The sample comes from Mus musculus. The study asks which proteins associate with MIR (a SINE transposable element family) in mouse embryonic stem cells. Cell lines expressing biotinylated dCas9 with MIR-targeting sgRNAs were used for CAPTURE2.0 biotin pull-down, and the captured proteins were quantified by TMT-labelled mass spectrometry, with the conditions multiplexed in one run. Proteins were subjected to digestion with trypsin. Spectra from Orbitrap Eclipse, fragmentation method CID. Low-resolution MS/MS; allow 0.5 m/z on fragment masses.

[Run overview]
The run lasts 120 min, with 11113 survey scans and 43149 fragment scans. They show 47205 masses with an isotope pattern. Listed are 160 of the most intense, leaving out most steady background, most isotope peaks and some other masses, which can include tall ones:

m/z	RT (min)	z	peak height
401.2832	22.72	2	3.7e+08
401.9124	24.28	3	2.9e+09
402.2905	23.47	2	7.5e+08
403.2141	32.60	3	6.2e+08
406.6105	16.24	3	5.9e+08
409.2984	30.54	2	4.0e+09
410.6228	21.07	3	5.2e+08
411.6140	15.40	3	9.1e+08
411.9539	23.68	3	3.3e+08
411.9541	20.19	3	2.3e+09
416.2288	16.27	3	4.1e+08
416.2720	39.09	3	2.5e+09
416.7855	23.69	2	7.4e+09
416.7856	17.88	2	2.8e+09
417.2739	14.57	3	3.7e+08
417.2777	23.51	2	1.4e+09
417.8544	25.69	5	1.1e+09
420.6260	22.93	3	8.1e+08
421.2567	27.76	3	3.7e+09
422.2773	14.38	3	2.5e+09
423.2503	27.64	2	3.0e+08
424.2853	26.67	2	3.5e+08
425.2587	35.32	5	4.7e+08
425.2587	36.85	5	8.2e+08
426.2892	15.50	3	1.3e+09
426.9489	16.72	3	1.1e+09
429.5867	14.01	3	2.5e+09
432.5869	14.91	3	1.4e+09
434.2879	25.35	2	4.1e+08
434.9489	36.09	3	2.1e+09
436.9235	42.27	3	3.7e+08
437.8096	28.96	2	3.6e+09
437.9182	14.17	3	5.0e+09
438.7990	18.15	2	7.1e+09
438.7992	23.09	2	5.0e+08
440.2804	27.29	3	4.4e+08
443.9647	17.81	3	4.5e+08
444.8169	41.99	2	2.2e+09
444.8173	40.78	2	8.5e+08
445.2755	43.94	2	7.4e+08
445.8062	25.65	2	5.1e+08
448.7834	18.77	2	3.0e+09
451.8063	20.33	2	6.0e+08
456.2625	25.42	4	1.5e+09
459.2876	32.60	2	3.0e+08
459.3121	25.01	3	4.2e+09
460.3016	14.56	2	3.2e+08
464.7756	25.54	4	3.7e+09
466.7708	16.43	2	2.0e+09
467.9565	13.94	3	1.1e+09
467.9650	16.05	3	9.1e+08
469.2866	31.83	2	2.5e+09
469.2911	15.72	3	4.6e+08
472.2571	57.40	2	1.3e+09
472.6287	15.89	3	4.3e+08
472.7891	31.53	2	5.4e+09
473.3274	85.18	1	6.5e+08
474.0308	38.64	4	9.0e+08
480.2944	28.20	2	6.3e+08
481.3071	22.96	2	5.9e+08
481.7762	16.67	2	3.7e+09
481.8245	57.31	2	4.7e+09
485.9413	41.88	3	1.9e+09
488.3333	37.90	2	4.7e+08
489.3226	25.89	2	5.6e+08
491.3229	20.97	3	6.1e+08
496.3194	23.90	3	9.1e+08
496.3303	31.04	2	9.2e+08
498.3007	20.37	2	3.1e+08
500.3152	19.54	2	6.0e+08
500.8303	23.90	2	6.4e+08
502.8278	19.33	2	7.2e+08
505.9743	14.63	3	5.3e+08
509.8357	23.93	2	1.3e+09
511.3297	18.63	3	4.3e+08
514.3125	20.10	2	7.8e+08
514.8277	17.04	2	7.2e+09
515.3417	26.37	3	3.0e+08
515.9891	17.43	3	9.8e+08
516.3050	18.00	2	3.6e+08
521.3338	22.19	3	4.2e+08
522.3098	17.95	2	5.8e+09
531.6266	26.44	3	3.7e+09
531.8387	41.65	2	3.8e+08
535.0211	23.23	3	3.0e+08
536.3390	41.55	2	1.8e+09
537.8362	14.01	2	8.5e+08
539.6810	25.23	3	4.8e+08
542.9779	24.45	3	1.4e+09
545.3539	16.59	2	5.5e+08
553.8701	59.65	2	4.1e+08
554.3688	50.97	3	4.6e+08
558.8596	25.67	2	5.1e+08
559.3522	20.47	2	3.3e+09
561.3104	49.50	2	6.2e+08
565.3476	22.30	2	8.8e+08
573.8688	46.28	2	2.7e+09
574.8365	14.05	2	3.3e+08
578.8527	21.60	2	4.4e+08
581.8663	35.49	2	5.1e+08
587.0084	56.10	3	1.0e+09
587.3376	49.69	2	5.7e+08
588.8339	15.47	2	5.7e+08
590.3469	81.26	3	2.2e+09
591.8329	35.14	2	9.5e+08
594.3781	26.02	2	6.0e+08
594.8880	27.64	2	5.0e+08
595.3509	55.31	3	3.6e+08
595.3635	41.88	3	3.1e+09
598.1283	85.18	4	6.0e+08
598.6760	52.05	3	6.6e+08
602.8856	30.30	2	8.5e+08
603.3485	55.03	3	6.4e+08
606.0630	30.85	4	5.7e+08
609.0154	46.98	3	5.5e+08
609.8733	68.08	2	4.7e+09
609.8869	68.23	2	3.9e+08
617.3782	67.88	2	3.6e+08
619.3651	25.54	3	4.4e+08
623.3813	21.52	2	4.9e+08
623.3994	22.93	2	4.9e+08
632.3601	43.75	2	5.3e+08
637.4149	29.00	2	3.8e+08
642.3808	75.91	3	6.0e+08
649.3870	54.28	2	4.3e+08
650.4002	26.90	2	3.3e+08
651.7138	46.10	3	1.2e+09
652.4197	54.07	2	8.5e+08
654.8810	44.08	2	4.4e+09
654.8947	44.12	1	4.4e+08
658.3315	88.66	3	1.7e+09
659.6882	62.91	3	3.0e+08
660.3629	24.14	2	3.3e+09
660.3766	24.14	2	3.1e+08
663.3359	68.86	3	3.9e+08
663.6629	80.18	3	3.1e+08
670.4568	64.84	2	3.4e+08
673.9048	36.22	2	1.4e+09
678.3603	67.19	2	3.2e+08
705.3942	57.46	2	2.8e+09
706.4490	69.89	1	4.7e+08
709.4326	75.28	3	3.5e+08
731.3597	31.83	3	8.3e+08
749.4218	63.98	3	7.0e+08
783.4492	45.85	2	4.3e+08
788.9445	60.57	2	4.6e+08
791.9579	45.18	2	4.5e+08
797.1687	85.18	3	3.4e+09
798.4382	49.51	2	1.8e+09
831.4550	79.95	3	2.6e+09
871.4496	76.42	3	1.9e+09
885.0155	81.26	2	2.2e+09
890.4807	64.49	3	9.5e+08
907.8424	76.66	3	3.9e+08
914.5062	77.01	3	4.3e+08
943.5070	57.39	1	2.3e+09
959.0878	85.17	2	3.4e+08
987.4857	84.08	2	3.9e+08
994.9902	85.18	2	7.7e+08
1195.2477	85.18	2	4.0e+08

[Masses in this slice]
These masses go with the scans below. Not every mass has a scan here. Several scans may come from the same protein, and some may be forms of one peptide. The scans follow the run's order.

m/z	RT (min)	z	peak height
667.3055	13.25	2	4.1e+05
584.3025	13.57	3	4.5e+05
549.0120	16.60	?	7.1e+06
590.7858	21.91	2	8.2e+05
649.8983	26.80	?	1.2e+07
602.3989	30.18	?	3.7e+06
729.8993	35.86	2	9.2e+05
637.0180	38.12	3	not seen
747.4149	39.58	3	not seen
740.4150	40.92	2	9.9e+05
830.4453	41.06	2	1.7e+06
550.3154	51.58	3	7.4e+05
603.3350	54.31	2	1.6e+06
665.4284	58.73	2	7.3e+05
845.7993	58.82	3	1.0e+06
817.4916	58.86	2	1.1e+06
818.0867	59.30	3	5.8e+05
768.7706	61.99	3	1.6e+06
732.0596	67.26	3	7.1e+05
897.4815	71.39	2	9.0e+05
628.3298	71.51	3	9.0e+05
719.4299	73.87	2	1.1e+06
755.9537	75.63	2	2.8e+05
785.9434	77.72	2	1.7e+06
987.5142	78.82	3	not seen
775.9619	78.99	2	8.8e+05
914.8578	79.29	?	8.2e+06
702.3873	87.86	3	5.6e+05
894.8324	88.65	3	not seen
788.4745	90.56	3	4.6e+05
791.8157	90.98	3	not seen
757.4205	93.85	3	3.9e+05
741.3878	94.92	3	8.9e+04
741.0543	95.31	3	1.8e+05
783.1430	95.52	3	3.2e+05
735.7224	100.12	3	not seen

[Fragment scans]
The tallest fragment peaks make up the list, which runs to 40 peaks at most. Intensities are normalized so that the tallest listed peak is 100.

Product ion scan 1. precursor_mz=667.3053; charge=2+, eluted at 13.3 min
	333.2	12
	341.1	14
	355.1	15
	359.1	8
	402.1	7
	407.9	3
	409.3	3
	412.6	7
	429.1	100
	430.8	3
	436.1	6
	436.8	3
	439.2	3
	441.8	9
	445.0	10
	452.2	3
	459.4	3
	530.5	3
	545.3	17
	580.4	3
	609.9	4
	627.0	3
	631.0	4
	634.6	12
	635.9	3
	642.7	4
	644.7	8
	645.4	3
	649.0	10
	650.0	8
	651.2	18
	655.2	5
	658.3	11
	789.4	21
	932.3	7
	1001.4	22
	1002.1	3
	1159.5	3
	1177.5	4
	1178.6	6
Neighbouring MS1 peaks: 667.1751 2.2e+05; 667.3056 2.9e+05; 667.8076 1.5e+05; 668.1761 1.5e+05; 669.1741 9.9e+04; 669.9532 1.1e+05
Match: (tmt)-GDEEEPDSAR (90%)
Ion assignments:
mz,ion
333.2,y3
545.3,y5
658.3,precursor-18^2+
789.4,b5
932.3,y8
1001.4,b7
1159.5,b9

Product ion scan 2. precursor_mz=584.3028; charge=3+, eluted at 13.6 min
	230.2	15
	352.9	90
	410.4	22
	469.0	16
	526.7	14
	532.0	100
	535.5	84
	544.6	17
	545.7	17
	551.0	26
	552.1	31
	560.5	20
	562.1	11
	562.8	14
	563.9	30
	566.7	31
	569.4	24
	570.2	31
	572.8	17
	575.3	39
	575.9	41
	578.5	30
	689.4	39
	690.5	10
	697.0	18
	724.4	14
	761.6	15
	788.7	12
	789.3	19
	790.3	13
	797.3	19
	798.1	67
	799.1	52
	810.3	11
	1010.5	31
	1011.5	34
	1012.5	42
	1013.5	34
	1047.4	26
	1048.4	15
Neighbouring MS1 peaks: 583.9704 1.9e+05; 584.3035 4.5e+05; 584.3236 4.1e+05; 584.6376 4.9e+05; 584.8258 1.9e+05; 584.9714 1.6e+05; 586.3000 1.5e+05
Match: (tmt)-EGGTDNEDATK(tmt)R (95%)
Ion assignments:
mz,ion
352.9,y4^2+
410.4,y5^2+
532.0,y7^2+
578.5,precursor-18^3+
689.4,b5
690.5,b5 M+1
697.0,y11^2+
789.3,b11^2+
1047.4,b8
1048.4,b8 M+1

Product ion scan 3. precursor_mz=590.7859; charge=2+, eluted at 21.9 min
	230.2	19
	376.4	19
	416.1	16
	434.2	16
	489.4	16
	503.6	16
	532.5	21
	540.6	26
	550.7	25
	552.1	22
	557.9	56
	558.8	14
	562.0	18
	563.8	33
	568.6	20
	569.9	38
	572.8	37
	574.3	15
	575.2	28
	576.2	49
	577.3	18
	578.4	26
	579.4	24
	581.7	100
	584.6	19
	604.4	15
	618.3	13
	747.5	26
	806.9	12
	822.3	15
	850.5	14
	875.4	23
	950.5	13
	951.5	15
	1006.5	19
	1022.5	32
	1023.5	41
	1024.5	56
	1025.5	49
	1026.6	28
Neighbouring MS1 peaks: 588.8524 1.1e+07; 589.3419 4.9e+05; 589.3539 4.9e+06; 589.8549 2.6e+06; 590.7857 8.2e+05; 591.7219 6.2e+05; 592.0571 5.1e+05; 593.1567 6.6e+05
Match: (tmt)-EQMEQMR (90%)
Ion assignments:
mz,ion
416.1,y3-18
434.2,y3
581.7,precursor-18^2+
618.3,b3
747.5,b4
822.3,y6
875.4,b5
1006.5,b6

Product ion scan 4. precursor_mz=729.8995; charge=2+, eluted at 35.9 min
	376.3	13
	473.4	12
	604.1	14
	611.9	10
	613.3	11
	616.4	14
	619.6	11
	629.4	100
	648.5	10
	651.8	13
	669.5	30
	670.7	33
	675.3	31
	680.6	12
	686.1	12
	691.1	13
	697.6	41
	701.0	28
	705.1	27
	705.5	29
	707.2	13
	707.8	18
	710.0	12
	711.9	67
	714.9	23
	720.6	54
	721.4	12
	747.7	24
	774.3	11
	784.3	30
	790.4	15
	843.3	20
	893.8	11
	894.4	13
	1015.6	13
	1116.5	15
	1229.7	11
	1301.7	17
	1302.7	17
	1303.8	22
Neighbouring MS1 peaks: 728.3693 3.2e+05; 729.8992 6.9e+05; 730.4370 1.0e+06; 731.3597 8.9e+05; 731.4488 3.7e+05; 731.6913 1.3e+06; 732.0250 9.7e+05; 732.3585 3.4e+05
Match: (tmt)-LTC(cam)APAPSGSLR (90%)
Ion assignments:
mz,ion
604.1,b3
616.4,y6
675.3,b4
720.6,precursor-18^2+
784.3,y8
843.3,b6
1015.6,y10
1116.5,y11

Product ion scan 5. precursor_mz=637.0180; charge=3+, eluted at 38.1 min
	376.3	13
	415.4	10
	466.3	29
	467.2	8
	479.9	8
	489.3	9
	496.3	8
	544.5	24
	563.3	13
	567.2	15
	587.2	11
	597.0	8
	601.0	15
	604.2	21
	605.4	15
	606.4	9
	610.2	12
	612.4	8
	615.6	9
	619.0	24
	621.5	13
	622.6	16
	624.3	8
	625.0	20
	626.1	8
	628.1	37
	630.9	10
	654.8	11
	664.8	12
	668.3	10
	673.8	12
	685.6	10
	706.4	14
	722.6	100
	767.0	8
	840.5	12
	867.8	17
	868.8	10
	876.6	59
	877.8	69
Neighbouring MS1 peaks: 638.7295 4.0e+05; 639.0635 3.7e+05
Match: (tmt)-LK(tmt)EEELQDYQR (99%)
Ion assignments:
mz,ion
415.4,b3^2+
466.3,y3
467.2,y3 M+1
479.9,b4^2+
544.5,b5^2+
563.3,y4-18
601.0,b6^2+
605.4,y9^2+
664.8,b7^2+
722.6,b8^2+

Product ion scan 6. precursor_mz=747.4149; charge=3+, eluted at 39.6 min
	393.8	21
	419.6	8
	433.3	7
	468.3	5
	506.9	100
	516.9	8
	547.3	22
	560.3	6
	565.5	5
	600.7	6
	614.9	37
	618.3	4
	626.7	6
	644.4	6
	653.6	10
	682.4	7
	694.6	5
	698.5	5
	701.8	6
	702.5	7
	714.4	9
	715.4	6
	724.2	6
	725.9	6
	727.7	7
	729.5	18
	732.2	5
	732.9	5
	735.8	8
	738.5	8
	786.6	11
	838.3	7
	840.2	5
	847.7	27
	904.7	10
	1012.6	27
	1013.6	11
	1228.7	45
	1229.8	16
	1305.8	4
Match: (tmt)-STEPPPPPPVPEPANAGK(tmt) (90%)
Ion assignments:
mz,ion
393.8,y6^2+
433.3,y2
506.9,y8^2+
516.9,b8^2+
547.3,b3
565.5,b9^2+
614.9,b10^2+
618.3,y4
644.4,b4
653.6,y11^2+
786.6,y6
847.7,y15^2+
904.7,b16^2+
1012.6,y8
1013.6,y8 M+1
1228.7,b10
1229.8,b10 M+1
1305.8,y11

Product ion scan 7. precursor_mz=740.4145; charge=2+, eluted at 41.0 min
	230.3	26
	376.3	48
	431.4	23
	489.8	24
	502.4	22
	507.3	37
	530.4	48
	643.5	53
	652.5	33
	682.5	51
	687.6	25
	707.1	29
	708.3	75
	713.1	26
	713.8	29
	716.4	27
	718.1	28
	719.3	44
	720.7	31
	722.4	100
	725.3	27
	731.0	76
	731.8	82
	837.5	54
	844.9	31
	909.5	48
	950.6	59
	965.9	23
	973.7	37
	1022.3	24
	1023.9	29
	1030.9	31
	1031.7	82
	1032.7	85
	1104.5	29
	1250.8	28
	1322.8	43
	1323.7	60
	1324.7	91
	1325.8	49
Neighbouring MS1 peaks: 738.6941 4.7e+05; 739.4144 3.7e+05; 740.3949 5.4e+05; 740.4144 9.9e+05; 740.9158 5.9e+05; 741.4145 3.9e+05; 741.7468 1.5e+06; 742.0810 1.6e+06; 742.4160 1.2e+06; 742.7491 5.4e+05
Match: (tmt)-SNVLSNEMK(tmt) (99%)
Ion assignments:
mz,ion
376.3,y1
431.4,b2
502.4,a3
507.3,y2
530.4,b3
643.5,b4
731.8,precursor-18^2+
837.5,y5
950.6,y6
973.7,b7
1104.5,b8

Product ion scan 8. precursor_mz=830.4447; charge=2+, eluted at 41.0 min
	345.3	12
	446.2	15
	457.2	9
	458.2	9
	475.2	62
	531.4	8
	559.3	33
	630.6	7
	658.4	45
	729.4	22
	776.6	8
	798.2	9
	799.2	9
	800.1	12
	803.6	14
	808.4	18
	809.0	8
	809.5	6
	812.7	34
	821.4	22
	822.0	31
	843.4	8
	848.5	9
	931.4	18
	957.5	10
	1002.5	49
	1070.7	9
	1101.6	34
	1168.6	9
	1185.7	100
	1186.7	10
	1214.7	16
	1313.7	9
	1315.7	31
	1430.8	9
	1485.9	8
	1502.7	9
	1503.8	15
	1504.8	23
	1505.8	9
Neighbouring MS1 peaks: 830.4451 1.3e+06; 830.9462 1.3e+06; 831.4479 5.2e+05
Match: (tmt)-DTLVANNLDQATR (99%)
Ion assignments:
mz,ion
345.3,b1
446.2,b2
457.2,y4-18 or y8-18^2+
458.2,y4-17
475.2,y4
531.4,a3
559.3,b3
630.6,a4
658.4,b4
729.4,b5
821.4,precursor-18^2+
843.4,b6
931.4,y8
957.5,b7
1002.5,y9
1070.7,b8
1101.6,y10
1168.6,b9-17
1185.7,b9
1186.7,b9 M+1
1214.7,y11
1313.7,b10
1315.7,y12
1485.9,b12

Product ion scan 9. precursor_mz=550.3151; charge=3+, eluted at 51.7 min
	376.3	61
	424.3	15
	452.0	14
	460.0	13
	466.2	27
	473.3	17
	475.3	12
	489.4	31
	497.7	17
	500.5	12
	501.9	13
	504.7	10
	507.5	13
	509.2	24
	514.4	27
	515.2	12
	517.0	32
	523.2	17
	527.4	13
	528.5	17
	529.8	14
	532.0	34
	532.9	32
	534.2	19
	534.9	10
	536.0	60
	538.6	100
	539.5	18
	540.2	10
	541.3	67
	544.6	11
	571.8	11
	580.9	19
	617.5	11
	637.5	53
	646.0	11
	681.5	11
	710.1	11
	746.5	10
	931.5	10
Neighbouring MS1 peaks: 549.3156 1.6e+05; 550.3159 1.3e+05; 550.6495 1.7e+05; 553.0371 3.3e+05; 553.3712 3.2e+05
Match: (tmt)-ELAEMQTQLK(tmt) (99%)
Ion assignments:
mz,ion
376.3,y1
466.2,b6^2+
489.4,y2
517.0,b7^2+
544.6,precursor-18^3+
617.5,y3
637.5,b9^2+
646.0,y9^2+
931.5,b6

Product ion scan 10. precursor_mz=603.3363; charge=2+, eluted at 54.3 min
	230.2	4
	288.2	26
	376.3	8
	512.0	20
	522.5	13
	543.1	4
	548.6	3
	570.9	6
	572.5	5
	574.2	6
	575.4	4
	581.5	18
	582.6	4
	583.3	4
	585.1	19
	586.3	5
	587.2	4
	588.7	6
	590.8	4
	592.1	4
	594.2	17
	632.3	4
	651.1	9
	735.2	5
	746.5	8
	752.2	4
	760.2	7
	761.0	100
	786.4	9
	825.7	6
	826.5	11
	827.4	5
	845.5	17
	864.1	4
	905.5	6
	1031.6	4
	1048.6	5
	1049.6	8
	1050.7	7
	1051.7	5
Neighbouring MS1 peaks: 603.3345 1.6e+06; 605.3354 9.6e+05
Match: (tmt)-AC(cam)LTAVWR (90%)
Ion assignments:
mz,ion
574.2,b3
594.2,precursor-18^2+
632.3,y5
746.5,b5
845.5,b6
905.5,y7
1031.6,b7

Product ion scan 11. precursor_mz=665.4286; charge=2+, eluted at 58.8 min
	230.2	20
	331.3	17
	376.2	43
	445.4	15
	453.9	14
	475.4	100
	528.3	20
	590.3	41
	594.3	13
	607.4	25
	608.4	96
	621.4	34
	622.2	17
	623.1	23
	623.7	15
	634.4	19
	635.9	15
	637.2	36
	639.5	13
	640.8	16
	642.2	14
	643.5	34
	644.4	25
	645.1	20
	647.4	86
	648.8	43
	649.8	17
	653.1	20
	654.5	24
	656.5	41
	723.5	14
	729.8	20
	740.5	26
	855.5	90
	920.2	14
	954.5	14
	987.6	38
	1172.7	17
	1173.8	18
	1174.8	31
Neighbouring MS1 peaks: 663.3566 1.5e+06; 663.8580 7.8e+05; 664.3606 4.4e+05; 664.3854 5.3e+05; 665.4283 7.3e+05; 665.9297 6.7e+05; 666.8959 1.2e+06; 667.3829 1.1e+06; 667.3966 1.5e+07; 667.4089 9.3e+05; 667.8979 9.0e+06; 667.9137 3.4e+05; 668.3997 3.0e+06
Match: (tmt)-IGQLVDVK(tmt) (98%)
Ion assignments:
mz,ion
376.2,y1
475.4,y2
528.3,b3
590.3,y3
656.5,precursor-18^2+
723.5,b5-17
740.5,b5
855.5,b6
954.5,b7
987.6,y7

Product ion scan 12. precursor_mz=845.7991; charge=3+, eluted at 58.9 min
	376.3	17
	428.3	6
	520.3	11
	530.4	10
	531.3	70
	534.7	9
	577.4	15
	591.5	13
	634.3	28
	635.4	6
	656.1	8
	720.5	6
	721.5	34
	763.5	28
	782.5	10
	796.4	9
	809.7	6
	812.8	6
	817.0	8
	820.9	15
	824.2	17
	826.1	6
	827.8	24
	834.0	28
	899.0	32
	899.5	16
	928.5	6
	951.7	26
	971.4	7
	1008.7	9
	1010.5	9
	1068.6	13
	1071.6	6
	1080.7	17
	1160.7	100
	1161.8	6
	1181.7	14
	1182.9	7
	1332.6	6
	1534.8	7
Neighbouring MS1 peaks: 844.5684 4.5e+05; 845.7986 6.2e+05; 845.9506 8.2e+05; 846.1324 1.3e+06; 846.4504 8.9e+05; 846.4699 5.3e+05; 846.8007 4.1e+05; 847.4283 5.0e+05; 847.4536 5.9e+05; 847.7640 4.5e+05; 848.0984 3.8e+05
Match: (tmt)-VVTLQGQIIEQSGTMSGGGSK(tmt) (99%)
Ion assignments:
mz,ion
376.3,y1
428.3,b2
520.3,y3
577.4,y4
591.5,b9^2+
634.3,y5
635.4,y5 M+1
656.1,b10^2+
721.5,y6
763.5,b12^2+
834.0,b14-18^2+ or b14-17^2+
899.0,b15-18^2+
951.7,b16^2+
1008.7,b18^2+
1010.5,y9
1068.6,b8
1071.6,b20-18^2+
1080.7,b20^2+
1181.7,b9
1182.9,b9 M+1

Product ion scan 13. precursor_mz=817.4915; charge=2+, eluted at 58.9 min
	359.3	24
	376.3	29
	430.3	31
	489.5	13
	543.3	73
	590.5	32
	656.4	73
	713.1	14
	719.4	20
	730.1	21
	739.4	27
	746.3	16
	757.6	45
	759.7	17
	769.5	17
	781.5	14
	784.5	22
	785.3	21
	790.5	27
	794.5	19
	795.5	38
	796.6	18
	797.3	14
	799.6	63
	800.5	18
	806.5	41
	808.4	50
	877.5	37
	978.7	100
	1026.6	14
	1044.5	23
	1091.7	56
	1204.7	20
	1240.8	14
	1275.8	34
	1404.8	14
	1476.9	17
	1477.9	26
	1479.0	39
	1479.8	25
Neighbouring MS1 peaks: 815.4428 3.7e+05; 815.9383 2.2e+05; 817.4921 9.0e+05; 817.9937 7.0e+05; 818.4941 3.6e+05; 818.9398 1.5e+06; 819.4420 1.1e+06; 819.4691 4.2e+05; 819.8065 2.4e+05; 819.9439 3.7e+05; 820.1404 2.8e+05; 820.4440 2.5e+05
Match: (tmt)-EALITASETLK(tmt) (99%)
Ion assignments:
mz,ion
359.3,b1
376.3,y1
430.3,b2
489.5,y2
543.3,b3
590.5,y3
656.4,b4
719.4,y4
739.4,b5-18
757.6,b5
806.5,y5
808.4,precursor-18^2+
877.5,y6
978.7,y7
1026.6,b8-18
1044.5,b8
1091.7,y8
1204.7,y9
1240.8,b10-18
1275.8,y10

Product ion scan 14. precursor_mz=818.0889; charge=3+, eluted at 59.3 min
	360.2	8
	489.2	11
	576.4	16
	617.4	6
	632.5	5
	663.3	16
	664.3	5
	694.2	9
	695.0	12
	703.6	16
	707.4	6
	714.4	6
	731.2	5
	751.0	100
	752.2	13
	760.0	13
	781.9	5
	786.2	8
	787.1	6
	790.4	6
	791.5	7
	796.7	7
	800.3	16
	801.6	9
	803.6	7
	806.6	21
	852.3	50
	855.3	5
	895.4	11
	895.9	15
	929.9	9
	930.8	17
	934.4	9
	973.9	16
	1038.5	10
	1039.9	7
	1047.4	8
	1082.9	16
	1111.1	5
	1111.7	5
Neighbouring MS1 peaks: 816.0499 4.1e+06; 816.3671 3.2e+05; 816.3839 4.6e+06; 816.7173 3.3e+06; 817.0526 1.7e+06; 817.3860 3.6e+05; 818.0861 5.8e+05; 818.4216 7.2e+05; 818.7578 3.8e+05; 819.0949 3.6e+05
Match: (tmt)-FTSSPQAREATLLASSSEAGGR (99%)
Ion assignments:
mz,ion
360.2,y4
489.2,y5
576.4,y6
617.4,b9^2+
663.3,y7
664.3,y7 M+1
694.2,b11-18^2+
703.6,b11^2+
751.0,b12-18^2+
760.0,b12^2+
852.3,y17^2+ or b14^2+
895.9,b15^2+
929.9,b16-18^2+
934.4,y10
1082.9,b19^2+
1111.1,b20^2+

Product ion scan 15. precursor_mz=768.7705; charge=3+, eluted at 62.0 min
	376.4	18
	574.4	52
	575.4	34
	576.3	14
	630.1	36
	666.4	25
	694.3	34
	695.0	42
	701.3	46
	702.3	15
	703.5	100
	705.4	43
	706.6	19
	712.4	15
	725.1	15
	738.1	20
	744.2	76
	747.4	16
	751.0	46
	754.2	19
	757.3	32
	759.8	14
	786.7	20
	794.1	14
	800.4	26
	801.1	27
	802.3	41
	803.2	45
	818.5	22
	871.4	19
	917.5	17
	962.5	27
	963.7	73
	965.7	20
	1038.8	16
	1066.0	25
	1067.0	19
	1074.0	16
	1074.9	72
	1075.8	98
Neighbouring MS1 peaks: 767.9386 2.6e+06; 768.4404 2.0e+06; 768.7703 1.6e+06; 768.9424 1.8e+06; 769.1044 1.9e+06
Match: (tmt)-NIEDK(tmt)AEEVINNTK(tmt) (90%)
Ion assignments:
mz,ion
376.4,y1
630.1,b7^2+
694.3,b8^2+
701.3,b4
702.3,b4 M+1
705.4,y4
744.2,b9^2+
800.4,b10^2+ or y5-18
802.3,y10^2+
818.5,y5
917.5,y6

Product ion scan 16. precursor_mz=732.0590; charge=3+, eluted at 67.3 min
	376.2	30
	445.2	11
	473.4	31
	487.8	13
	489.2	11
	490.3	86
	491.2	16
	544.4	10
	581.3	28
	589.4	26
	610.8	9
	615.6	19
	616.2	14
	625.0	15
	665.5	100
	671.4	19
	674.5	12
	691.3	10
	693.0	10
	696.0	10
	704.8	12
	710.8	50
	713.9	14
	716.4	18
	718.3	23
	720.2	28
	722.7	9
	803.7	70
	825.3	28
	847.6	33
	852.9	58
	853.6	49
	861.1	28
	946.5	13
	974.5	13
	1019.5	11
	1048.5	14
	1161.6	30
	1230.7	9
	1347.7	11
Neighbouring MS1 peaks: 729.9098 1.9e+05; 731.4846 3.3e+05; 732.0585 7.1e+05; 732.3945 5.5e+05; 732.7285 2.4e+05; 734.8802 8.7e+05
Match: (tmt)-MGSSVIDEISVEEVNK(tmt) (99%)
Ion assignments:
mz,ion
376.2,y1
490.3,y2
491.2,y2 M+1
581.3,b9^2+
589.4,y3
625.0,b10^2+
665.5,b11-18^2+
674.5,b11^2+
691.3,b5
696.0,y10^2+
718.3,y4
803.7,b13^2+
847.6,y5
852.9,b14^2+
946.5,y6
1048.5,b8
1161.6,b9
1347.7,b11

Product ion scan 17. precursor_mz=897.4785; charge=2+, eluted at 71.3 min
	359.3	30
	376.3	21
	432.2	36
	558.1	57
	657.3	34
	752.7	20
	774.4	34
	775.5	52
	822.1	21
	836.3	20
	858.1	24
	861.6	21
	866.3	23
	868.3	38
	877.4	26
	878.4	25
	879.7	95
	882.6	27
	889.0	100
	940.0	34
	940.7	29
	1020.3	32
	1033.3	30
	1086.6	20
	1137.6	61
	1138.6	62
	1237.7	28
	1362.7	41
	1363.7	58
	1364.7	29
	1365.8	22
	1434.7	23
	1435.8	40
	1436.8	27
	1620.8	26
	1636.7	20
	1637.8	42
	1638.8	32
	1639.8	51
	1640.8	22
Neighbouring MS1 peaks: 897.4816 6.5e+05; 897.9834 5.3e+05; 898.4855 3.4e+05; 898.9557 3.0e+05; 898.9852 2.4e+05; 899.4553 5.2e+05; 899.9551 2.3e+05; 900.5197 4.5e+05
Match: (tmt)-EAQVSTLQSLFGER (90%)
Ion assignments:
mz,ion
359.3,b1
657.3,b4
836.3,y7
1086.6,b8
1137.6,y10
1364.7,y12
1365.8,y12 M+1
1435.8,y13
1436.8,y13 M+1

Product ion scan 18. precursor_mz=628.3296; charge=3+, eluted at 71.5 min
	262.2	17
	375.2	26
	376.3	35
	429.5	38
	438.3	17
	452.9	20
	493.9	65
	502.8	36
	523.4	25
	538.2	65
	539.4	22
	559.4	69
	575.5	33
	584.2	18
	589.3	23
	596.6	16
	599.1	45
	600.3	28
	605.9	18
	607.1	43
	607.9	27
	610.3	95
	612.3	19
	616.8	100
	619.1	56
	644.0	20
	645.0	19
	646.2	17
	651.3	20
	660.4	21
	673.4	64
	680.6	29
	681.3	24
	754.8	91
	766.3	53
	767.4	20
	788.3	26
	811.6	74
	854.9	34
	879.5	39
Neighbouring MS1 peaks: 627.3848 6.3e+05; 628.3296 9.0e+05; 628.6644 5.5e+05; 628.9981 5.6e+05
Match: (tmt)-MEVAQSELDIYLSR (99%)
Ion assignments:
mz,ion
262.2,y2
375.2,y3
438.3,b6^2+
493.9,b7-18^2+
502.8,b7^2+
538.2,y4
539.4,y4 M+1
559.4,b8^2+
589.3,b3
612.3,y10^2+
616.8,b9^2+
651.3,y5
660.4,b4
673.4,b10^2+
754.8,b11^2+
766.3,y6
767.4,y6 M+1
788.3,b5
811.6,b12^2+
854.9,b13^2+
879.5,y7

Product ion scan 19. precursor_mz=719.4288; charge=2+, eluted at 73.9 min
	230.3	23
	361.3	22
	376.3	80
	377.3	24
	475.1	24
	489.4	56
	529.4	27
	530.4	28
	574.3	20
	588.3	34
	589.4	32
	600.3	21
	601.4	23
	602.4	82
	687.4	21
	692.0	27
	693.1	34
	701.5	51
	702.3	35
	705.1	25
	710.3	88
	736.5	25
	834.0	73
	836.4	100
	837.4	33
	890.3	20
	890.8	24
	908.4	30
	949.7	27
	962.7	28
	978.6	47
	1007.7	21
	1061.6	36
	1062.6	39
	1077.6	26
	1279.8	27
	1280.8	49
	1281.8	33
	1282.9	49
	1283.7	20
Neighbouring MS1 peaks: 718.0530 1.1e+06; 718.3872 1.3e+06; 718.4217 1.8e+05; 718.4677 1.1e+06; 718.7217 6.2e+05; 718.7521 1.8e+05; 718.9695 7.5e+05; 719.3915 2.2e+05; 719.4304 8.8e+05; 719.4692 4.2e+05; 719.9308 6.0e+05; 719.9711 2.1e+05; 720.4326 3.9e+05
Match: (tmt)-MVNFDIIK(tmt) (99%)
Ion assignments:
mz,ion
361.3,b1
376.3,y1
377.3,y1 M+1
489.4,y2
530.4,y7-18^2+
574.3,b3
602.4,y3
710.3,precursor-18^2+
836.4,b5
837.4,b5 M+1
978.6,y6
1062.6,b7
1077.6,y7

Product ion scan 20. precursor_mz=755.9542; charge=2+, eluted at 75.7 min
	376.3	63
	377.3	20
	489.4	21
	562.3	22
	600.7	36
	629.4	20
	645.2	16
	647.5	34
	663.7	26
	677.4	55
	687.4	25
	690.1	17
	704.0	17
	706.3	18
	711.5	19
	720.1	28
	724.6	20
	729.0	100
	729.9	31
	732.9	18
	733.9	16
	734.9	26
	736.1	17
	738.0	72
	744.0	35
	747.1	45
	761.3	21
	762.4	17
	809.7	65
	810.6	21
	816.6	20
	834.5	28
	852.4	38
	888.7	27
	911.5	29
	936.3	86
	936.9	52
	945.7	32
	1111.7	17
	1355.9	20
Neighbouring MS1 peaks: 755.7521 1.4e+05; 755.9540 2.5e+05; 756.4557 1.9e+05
Match: (tmt)-GLTVSFPFGK(tmt) (99%)
Ion assignments:
mz,ion
376.3,y1
377.3,y1 M+1
562.3,y3-18
677.4,y4
687.4,b5
747.1,precursor-18^2+
834.5,b6
911.5,y6
1111.7,y8

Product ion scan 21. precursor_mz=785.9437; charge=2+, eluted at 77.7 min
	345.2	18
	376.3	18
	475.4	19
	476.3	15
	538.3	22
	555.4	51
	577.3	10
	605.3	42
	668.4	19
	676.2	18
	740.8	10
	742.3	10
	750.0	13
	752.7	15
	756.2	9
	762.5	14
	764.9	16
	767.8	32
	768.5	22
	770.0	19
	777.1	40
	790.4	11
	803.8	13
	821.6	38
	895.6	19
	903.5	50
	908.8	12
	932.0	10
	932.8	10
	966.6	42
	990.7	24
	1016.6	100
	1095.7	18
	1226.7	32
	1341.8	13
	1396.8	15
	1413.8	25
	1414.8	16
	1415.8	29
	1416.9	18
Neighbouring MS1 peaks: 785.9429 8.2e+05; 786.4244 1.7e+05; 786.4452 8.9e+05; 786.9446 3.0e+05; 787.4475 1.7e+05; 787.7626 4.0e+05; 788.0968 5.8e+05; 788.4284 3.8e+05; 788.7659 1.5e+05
Match: (tmt)-DMEANLLPGLLR (99%)
Ion assignments:
mz,ion
345.2,b1
476.3,b2
538.3,y5-17
555.4,y5
577.3,a3
605.3,b3
668.4,y6
676.2,b4
777.1,precursor-18^2+
790.4,b5
895.6,y8
903.5,b6
966.6,y9
1016.6,b7
1095.7,y10
1226.7,y11
1396.8,b11

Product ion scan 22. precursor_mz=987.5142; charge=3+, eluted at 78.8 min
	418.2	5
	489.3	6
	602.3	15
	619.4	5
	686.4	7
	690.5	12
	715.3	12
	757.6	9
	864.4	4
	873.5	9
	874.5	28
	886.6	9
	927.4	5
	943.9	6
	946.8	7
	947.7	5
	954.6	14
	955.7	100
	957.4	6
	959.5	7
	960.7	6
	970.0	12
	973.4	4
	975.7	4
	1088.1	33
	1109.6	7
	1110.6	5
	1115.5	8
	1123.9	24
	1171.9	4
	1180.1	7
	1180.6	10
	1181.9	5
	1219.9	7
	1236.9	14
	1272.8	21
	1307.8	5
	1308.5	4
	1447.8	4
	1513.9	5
Match: (tmt)-FLEAPVSGNQQLSNDGM(ox)LVILAAGDR (90%)
Ion assignments:
mz,ion
418.2,y4
489.3,y5
602.3,y6
619.4,b3
690.5,b4
715.3,y7 or y14-18^2+
757.6,b12^2+
886.6,b6
943.9,b16^2+
955.7,b7-18
973.4,b7
1123.9,b19^2+
1180.1,b20^2+
1236.9,b21^2+
1272.8,b10
1307.8,b23^2+
1447.8,y14
1513.9,b12

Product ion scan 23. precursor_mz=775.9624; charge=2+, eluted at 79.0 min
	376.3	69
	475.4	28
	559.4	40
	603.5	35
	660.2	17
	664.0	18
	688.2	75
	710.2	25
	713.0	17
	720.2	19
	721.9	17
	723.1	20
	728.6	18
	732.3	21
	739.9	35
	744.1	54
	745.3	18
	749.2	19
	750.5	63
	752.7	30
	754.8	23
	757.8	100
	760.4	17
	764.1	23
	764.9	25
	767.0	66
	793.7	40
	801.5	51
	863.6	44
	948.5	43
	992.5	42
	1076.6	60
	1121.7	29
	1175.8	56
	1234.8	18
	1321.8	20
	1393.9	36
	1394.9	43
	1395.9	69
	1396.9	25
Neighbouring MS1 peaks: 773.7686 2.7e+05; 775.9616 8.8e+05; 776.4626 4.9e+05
Match: (tmt)-SLEELFQVK(tmt) (99%)
Ion assignments:
mz,ion
376.3,y1
475.4,y2
559.4,b3
603.5,y3
750.5,y4
767.0,precursor-18^2+
801.5,b5
863.6,y5
948.5,b6
992.5,y6
1076.6,b7
1121.7,y7
1175.8,b8
1234.8,y8

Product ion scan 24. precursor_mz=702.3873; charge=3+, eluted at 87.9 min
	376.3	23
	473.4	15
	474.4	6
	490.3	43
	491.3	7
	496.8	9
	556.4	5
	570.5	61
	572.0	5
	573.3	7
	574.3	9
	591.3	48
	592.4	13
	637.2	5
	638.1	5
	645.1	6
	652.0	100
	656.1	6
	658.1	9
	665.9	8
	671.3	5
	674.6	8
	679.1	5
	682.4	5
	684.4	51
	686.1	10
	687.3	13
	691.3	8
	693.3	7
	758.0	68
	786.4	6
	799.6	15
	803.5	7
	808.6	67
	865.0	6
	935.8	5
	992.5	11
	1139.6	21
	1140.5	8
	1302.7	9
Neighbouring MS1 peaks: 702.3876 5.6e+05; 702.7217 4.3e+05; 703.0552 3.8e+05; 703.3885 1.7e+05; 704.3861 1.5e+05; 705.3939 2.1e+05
Match: (tmt)-LNEFMAGFYVITNK(tmt) (99%)
Ion assignments:
mz,ion
376.3,y1
473.4,y2-17
474.4,y2-17 M+1
490.3,y2
491.3,y2 M+1
496.8,b7^2+
570.5,b8^2+
573.3,y3-18
574.3,y3-17
591.3,y3
592.4,y3 M+1
652.0,b9^2+
687.3,y10^2+ or y4-17
758.0,b11^2+
799.6,b12-18^2+
803.5,y5
808.6,b12^2+
992.5,b7
1139.6,b8
1140.5,b8 M+1
1302.7,b9

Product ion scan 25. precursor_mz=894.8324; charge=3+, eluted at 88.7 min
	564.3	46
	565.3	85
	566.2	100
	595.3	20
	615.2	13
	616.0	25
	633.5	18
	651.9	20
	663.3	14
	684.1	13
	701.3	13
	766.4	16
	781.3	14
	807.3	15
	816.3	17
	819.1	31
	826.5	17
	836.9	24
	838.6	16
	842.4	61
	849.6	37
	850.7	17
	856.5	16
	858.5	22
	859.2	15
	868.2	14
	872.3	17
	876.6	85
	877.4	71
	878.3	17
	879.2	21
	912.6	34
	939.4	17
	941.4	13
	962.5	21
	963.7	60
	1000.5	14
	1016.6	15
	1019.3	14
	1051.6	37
Match: (tmt)-ISYQQLGAVLDDVPVQGFFK(tmt) (90%)
Ion assignments:
mz,ion
565.3,a3
633.5,y9^2+
651.9,b10^2+
816.3,b13^2+
849.6,b5
850.7,b5 M+1
962.5,b6
1051.6,y7

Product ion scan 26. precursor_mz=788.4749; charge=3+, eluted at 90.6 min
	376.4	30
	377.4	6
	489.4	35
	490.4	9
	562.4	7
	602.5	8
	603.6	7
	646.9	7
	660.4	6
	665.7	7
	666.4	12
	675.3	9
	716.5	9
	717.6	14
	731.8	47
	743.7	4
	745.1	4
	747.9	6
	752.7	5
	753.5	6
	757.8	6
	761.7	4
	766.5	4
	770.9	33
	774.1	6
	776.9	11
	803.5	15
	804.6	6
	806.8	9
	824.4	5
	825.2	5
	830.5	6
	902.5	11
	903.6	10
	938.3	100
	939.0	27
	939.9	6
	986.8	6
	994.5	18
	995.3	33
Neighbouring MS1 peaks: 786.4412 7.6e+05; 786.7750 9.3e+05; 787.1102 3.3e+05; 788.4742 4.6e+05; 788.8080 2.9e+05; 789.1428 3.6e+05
Match: (tmt)-IGFLGLGLM(ox)GSGIVSNLLK(tmt) (99%)
Ion assignments:
mz,ion
376.4,y1
377.4,y1 M+1
489.4,y2
490.4,y2 M+1
602.5,y3
660.4,b4
675.3,b12^2+
716.5,y4
717.6,b5
731.8,b13^2+
803.5,y5
804.6,y5 M+1
830.5,b6
902.5,y6
938.3,b17^2+
994.5,b18^2+

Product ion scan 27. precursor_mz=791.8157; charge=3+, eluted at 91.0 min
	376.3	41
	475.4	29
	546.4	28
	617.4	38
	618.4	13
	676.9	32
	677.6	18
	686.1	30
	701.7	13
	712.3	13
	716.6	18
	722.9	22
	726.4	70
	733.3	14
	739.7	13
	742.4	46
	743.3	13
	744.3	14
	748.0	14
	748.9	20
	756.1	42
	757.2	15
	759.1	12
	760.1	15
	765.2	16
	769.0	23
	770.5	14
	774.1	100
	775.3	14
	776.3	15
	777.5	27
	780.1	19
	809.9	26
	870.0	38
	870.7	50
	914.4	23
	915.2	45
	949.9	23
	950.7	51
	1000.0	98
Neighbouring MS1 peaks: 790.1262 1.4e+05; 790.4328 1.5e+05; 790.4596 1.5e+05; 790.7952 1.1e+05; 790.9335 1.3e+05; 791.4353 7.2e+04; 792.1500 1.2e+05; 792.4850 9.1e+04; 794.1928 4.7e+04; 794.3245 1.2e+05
Match: (tmt)-LVLSDLLGSATALSSVAAVK(tmt) (90%)
Ion assignments:
mz,ion
376.3,y1
475.4,y2
546.4,y3
617.4,y4
618.4,y4 M+1
676.9,b12-18^2+
686.1,b12^2+
716.6,y5
742.4,b13^2+
870.0,b16-18^2+
1000.0,b19^2+

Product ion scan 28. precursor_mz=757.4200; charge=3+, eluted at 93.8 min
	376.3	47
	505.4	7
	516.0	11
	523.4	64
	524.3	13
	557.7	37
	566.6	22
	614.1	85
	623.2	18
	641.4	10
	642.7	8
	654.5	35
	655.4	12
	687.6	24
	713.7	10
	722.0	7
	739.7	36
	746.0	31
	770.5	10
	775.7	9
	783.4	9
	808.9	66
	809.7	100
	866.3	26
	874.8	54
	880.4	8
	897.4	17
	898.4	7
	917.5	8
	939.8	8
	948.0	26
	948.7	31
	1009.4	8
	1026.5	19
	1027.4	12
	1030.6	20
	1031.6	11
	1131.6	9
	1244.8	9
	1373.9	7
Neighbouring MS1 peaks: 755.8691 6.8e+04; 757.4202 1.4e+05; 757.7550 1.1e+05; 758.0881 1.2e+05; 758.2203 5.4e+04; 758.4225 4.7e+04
Match: (tmt)-NIAIEFLTLENEMFK(tmt) (99%)
Ion assignments:
mz,ion
376.3,y1
505.4,y2-18
516.0,b7^2+
523.4,y2
524.3,y2 M+1
566.6,b8^2+
614.1,b9-18^2+
623.2,b9^2+
641.4,b4
654.5,y3
655.4,y3 M+1
687.6,b10^2+
770.5,b5
783.4,y4
808.9,b12^2+
874.8,b13^2+
880.4,y5-17
897.4,y5
898.4,y5 M+1
917.5,b6
948.0,b14^2+
1026.5,y6
1027.4,y6 M+1
1030.6,b7
1031.6,b7 M+1
1131.6,b8
1244.8,b9
1373.9,b10

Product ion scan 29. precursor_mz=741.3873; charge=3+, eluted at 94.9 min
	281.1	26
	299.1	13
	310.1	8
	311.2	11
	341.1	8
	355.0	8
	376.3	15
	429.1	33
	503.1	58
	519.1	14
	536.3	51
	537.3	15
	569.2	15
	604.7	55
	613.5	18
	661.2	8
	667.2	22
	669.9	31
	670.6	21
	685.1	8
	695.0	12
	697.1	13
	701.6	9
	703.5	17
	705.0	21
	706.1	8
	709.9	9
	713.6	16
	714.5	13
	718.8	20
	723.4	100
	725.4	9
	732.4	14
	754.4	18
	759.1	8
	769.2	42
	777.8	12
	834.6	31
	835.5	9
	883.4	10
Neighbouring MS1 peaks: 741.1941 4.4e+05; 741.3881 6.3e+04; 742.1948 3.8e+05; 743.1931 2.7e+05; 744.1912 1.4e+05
Match: (tmt)-M(ox)VVTFLMSALESMC(cam)K(tmt) isolated at M+1 (60%); else (tmt)-MVVTFLM(ox)SALESMC(cam)K(tmt) isolated at M+1 (30%)
Ion assignments under the best match:
mz,ion
376.3,y1
536.3,y2
537.3,y2 M+1
613.5,b9^2+
667.2,y3
669.9,b10^2+
725.4,b11-18^2+
754.4,y4
769.2,b12-18^2+
777.8,b12^2+
834.6,b13-18^2+
883.4,y5

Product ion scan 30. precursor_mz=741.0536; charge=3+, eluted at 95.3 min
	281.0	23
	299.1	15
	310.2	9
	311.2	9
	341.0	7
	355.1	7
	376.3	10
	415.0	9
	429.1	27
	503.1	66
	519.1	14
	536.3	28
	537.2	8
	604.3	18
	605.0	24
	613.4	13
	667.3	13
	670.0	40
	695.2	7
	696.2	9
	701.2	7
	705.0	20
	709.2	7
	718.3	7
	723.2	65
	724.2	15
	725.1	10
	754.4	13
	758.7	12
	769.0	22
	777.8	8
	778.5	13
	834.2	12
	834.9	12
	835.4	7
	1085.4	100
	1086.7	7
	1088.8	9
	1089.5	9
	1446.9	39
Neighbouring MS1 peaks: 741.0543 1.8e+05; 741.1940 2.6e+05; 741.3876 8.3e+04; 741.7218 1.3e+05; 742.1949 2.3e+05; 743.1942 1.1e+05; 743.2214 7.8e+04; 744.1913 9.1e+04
Match: (tmt)-M(ox)VVTFLMSALESMC(cam)K(tmt) (65%); else (tmt)-MVVTFLM(ox)SALESMC(cam)K(tmt) (25%)
Ion assignments under the best match:
mz,ion
376.3,y1
536.3,y2
537.2,y2 M+1
604.3,b9-18^2+
613.4,b9^2+
667.3,y3
670.0,b10^2+
754.4,y4
769.0,b12-18^2+
777.8,b12^2+
834.9,b13-18^2+ or b13-17^2+

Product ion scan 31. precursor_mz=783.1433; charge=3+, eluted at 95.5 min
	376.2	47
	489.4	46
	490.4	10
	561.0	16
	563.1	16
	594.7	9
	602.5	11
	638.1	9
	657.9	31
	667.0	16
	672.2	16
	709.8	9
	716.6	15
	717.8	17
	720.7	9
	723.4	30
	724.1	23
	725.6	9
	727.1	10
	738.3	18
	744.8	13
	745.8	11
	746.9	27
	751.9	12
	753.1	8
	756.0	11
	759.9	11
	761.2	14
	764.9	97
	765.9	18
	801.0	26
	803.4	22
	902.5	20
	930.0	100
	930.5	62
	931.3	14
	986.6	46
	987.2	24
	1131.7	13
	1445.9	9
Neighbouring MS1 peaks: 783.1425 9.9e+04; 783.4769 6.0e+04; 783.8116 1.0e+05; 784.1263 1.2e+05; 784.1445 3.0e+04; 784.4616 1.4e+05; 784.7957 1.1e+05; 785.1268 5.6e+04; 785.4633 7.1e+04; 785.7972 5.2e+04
Relative to scan 26, this peptide measures about 15.99 Da lighter. The peaks in common include scan 26's y1, y2, y3, y4, y5 and y6. Moved by the same mass, divided by the ion's charge: that scan's b12^2+ to 667.0, b13^2+ to 723.4, b17^2+ to 930.0, b18^2+ to 986.6.
Match: (tmt)-IGFLGLGLMGSGIVSNLLK(tmt) (99%)
Ion assignments:
mz,ion
376.2,y1
489.4,y2
490.4,y2 M+1
594.7,b10^2+
602.5,y3
657.9,b12-18^2+
667.0,b12^2+
716.6,y4
723.4,b13^2+
759.9,y13^2+
803.4,y5
902.5,y6
930.0,b17^2+
986.6,b18^2+
1131.7,b9
1445.9,b13

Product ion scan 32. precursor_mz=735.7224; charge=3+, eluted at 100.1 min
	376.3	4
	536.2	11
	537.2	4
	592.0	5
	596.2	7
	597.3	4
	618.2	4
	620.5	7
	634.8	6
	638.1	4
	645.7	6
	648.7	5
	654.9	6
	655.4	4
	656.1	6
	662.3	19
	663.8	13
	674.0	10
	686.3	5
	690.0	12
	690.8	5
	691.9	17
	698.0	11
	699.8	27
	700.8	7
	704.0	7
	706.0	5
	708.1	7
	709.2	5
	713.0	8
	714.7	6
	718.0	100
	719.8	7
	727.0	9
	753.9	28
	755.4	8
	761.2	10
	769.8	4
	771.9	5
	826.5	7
Match: (tmt)-MVVTFLMSALESMC(cam)K(tmt) (90%)
Ion assignments:
mz,ion
376.3,y1
536.2,y2
537.2,y2 M+1
662.3,b10^2+
699.8,y10^2+
761.2,b12-18^2+

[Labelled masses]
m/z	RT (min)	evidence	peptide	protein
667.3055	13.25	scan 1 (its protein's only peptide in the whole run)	(tmt)-GDEEEPDSAR	Pawr (rests on one peptide)
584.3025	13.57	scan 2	(tmt)-EGGTDNEDATK(tmt)R	Cgnl1
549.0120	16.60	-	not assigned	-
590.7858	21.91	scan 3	(tmt)-EQMEQMR	Cgnl1
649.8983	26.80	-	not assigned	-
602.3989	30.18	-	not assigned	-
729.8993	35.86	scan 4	(tmt)-LTC(cam)APAPSGSLR	Polr1g
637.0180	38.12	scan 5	(tmt)-LK(tmt)EEELQDYQR	Cgnl1
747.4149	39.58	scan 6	(tmt)-STEPPPPPPVPEPANAGK(tmt)	Gtf2i
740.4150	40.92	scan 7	(tmt)-SNVLSNEMK(tmt)	Smc4
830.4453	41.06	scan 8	(tmt)-DTLVANNLDQATR	Smc4
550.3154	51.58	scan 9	(tmt)-ELAEMQTQLK(tmt)	Cgnl1
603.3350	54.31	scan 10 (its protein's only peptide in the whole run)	(tmt)-AC(cam)LTAVWR	Eed (or a close relative) (rests on one peptide)
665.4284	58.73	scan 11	(tmt)-IGQLVDVK(tmt)	Pdcd11
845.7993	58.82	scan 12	(tmt)-VVTLQGQIIEQSGTMSGGGSK(tmt)	Smc4
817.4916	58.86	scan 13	(tmt)-EALITASETLK(tmt)	Smc4
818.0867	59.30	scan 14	(tmt)-FTSSPQAREATLLASSSEAGGR	Polr1g
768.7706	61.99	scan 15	(tmt)-NIEDK(tmt)AEEVINNTK(tmt)	Smc4
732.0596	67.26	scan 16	(tmt)-MGSSVIDEISVEEVNK(tmt)	Smc4
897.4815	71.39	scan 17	(tmt)-EAQVSTLQSLFGER	Orc5
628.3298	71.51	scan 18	(tmt)-MEVAQSELDIYLSR	Smc4
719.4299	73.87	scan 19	(tmt)-MVNFDIIK(tmt)	Orc5
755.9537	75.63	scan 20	(tmt)-GLTVSFPFGK(tmt)	Pdcd11
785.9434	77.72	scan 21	(tmt)-DMEANLLPGLLR	Orc5
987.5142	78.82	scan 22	(tmt)-FLEAPVSGNQQLSNDGM(ox)LVILAAGDR	Glyr1
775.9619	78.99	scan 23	(tmt)-SLEELFQVK(tmt)	Cgnl1
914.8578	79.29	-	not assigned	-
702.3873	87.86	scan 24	(tmt)-LNEFMAGFYVITNK(tmt)	Smc4
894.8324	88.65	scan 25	(tmt)-ISYQQLGAVLDDVPVQGFFK(tmt)	Pdcd11
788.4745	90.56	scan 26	(tmt)-IGFLGLGLM(ox)GSGIVSNLLK(tmt)	Glyr1
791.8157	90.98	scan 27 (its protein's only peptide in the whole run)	(tmt)-LVLSDLLGSATALSSVAAVK(tmt)	Utp14b (rests on one peptide)
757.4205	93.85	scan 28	(tmt)-NIAIEFLTLENEMFK(tmt)	Smc4
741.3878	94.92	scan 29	(tmt)-M(ox)VVTFLMSALESMC(cam)K(tmt) isolated at M+1 (site uncertain)	Gtf2i (or a close relative)
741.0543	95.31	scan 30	(tmt)-M(ox)VVTFLMSALESMC(cam)K(tmt) (site uncertain)	Gtf2i (or a close relative)
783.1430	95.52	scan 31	(tmt)-IGFLGLGLMGSGIVSNLLK(tmt)	Glyr1
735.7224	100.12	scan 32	(tmt)-MVVTFLMSALESMC(cam)K(tmt)	Gtf2i (or a close relative)

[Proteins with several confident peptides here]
- Scans 2, 3, 5, 9 and 23: 5 peptides of Cingulin-like protein 1 (Cgnl1, Q6AW69). These scans cover residues 561-572, 678-686, 981-990, 1012-1022 and 1092-1098 of its 1297 residues.
- Scans 4 and 14: 2 peptides of DNA-directed RNA polymerase I subunit RPA34 (Polr1g, Q76KJ5). These scans cover residues 83-116 of its 399 residues.
- Scans 6, 29, 30 and 32: 2 peptides of General transcription factor II-I (Gtf2i, Q9ESZ8). These scans cover residues 21-35 and 326-343 of its 998 residues. 1 of the peptides could also come from a close relative.
- Scans 7, 8, 12, 13, 15, 16, 18, 24 and 28: 9 peptides of Structural maintenance of chromosomes protein 4 (Smc4, Q8CG47). These scans cover residues 301-315, 353-361, 497-510, 523-533, 712-724, 735-755, 761-776, 962-975 and 1130-1143 of its 1286 residues.
- Scans 11, 20 and 25: 3 peptides of Protein RRP5 homolog (Pdcd11, Q6NS46). These scans cover residues 359-378, 635-642 and 1256-1265 of its 1862 residues.
- Scans 17, 19 and 21: 3 peptides of Origin recognition complex subunit 5 (Orc5, Q9WUV0). These scans cover residues 12-25, 132-143 and 422-429 of its 435 residues.
- Scans 22, 26 and 31: 2 peptides of Cytokine-like nuclear factor N-PAC (Glyr1, Q922P9). These scans cover residues 269-287 and 375-400 of its 546 residues.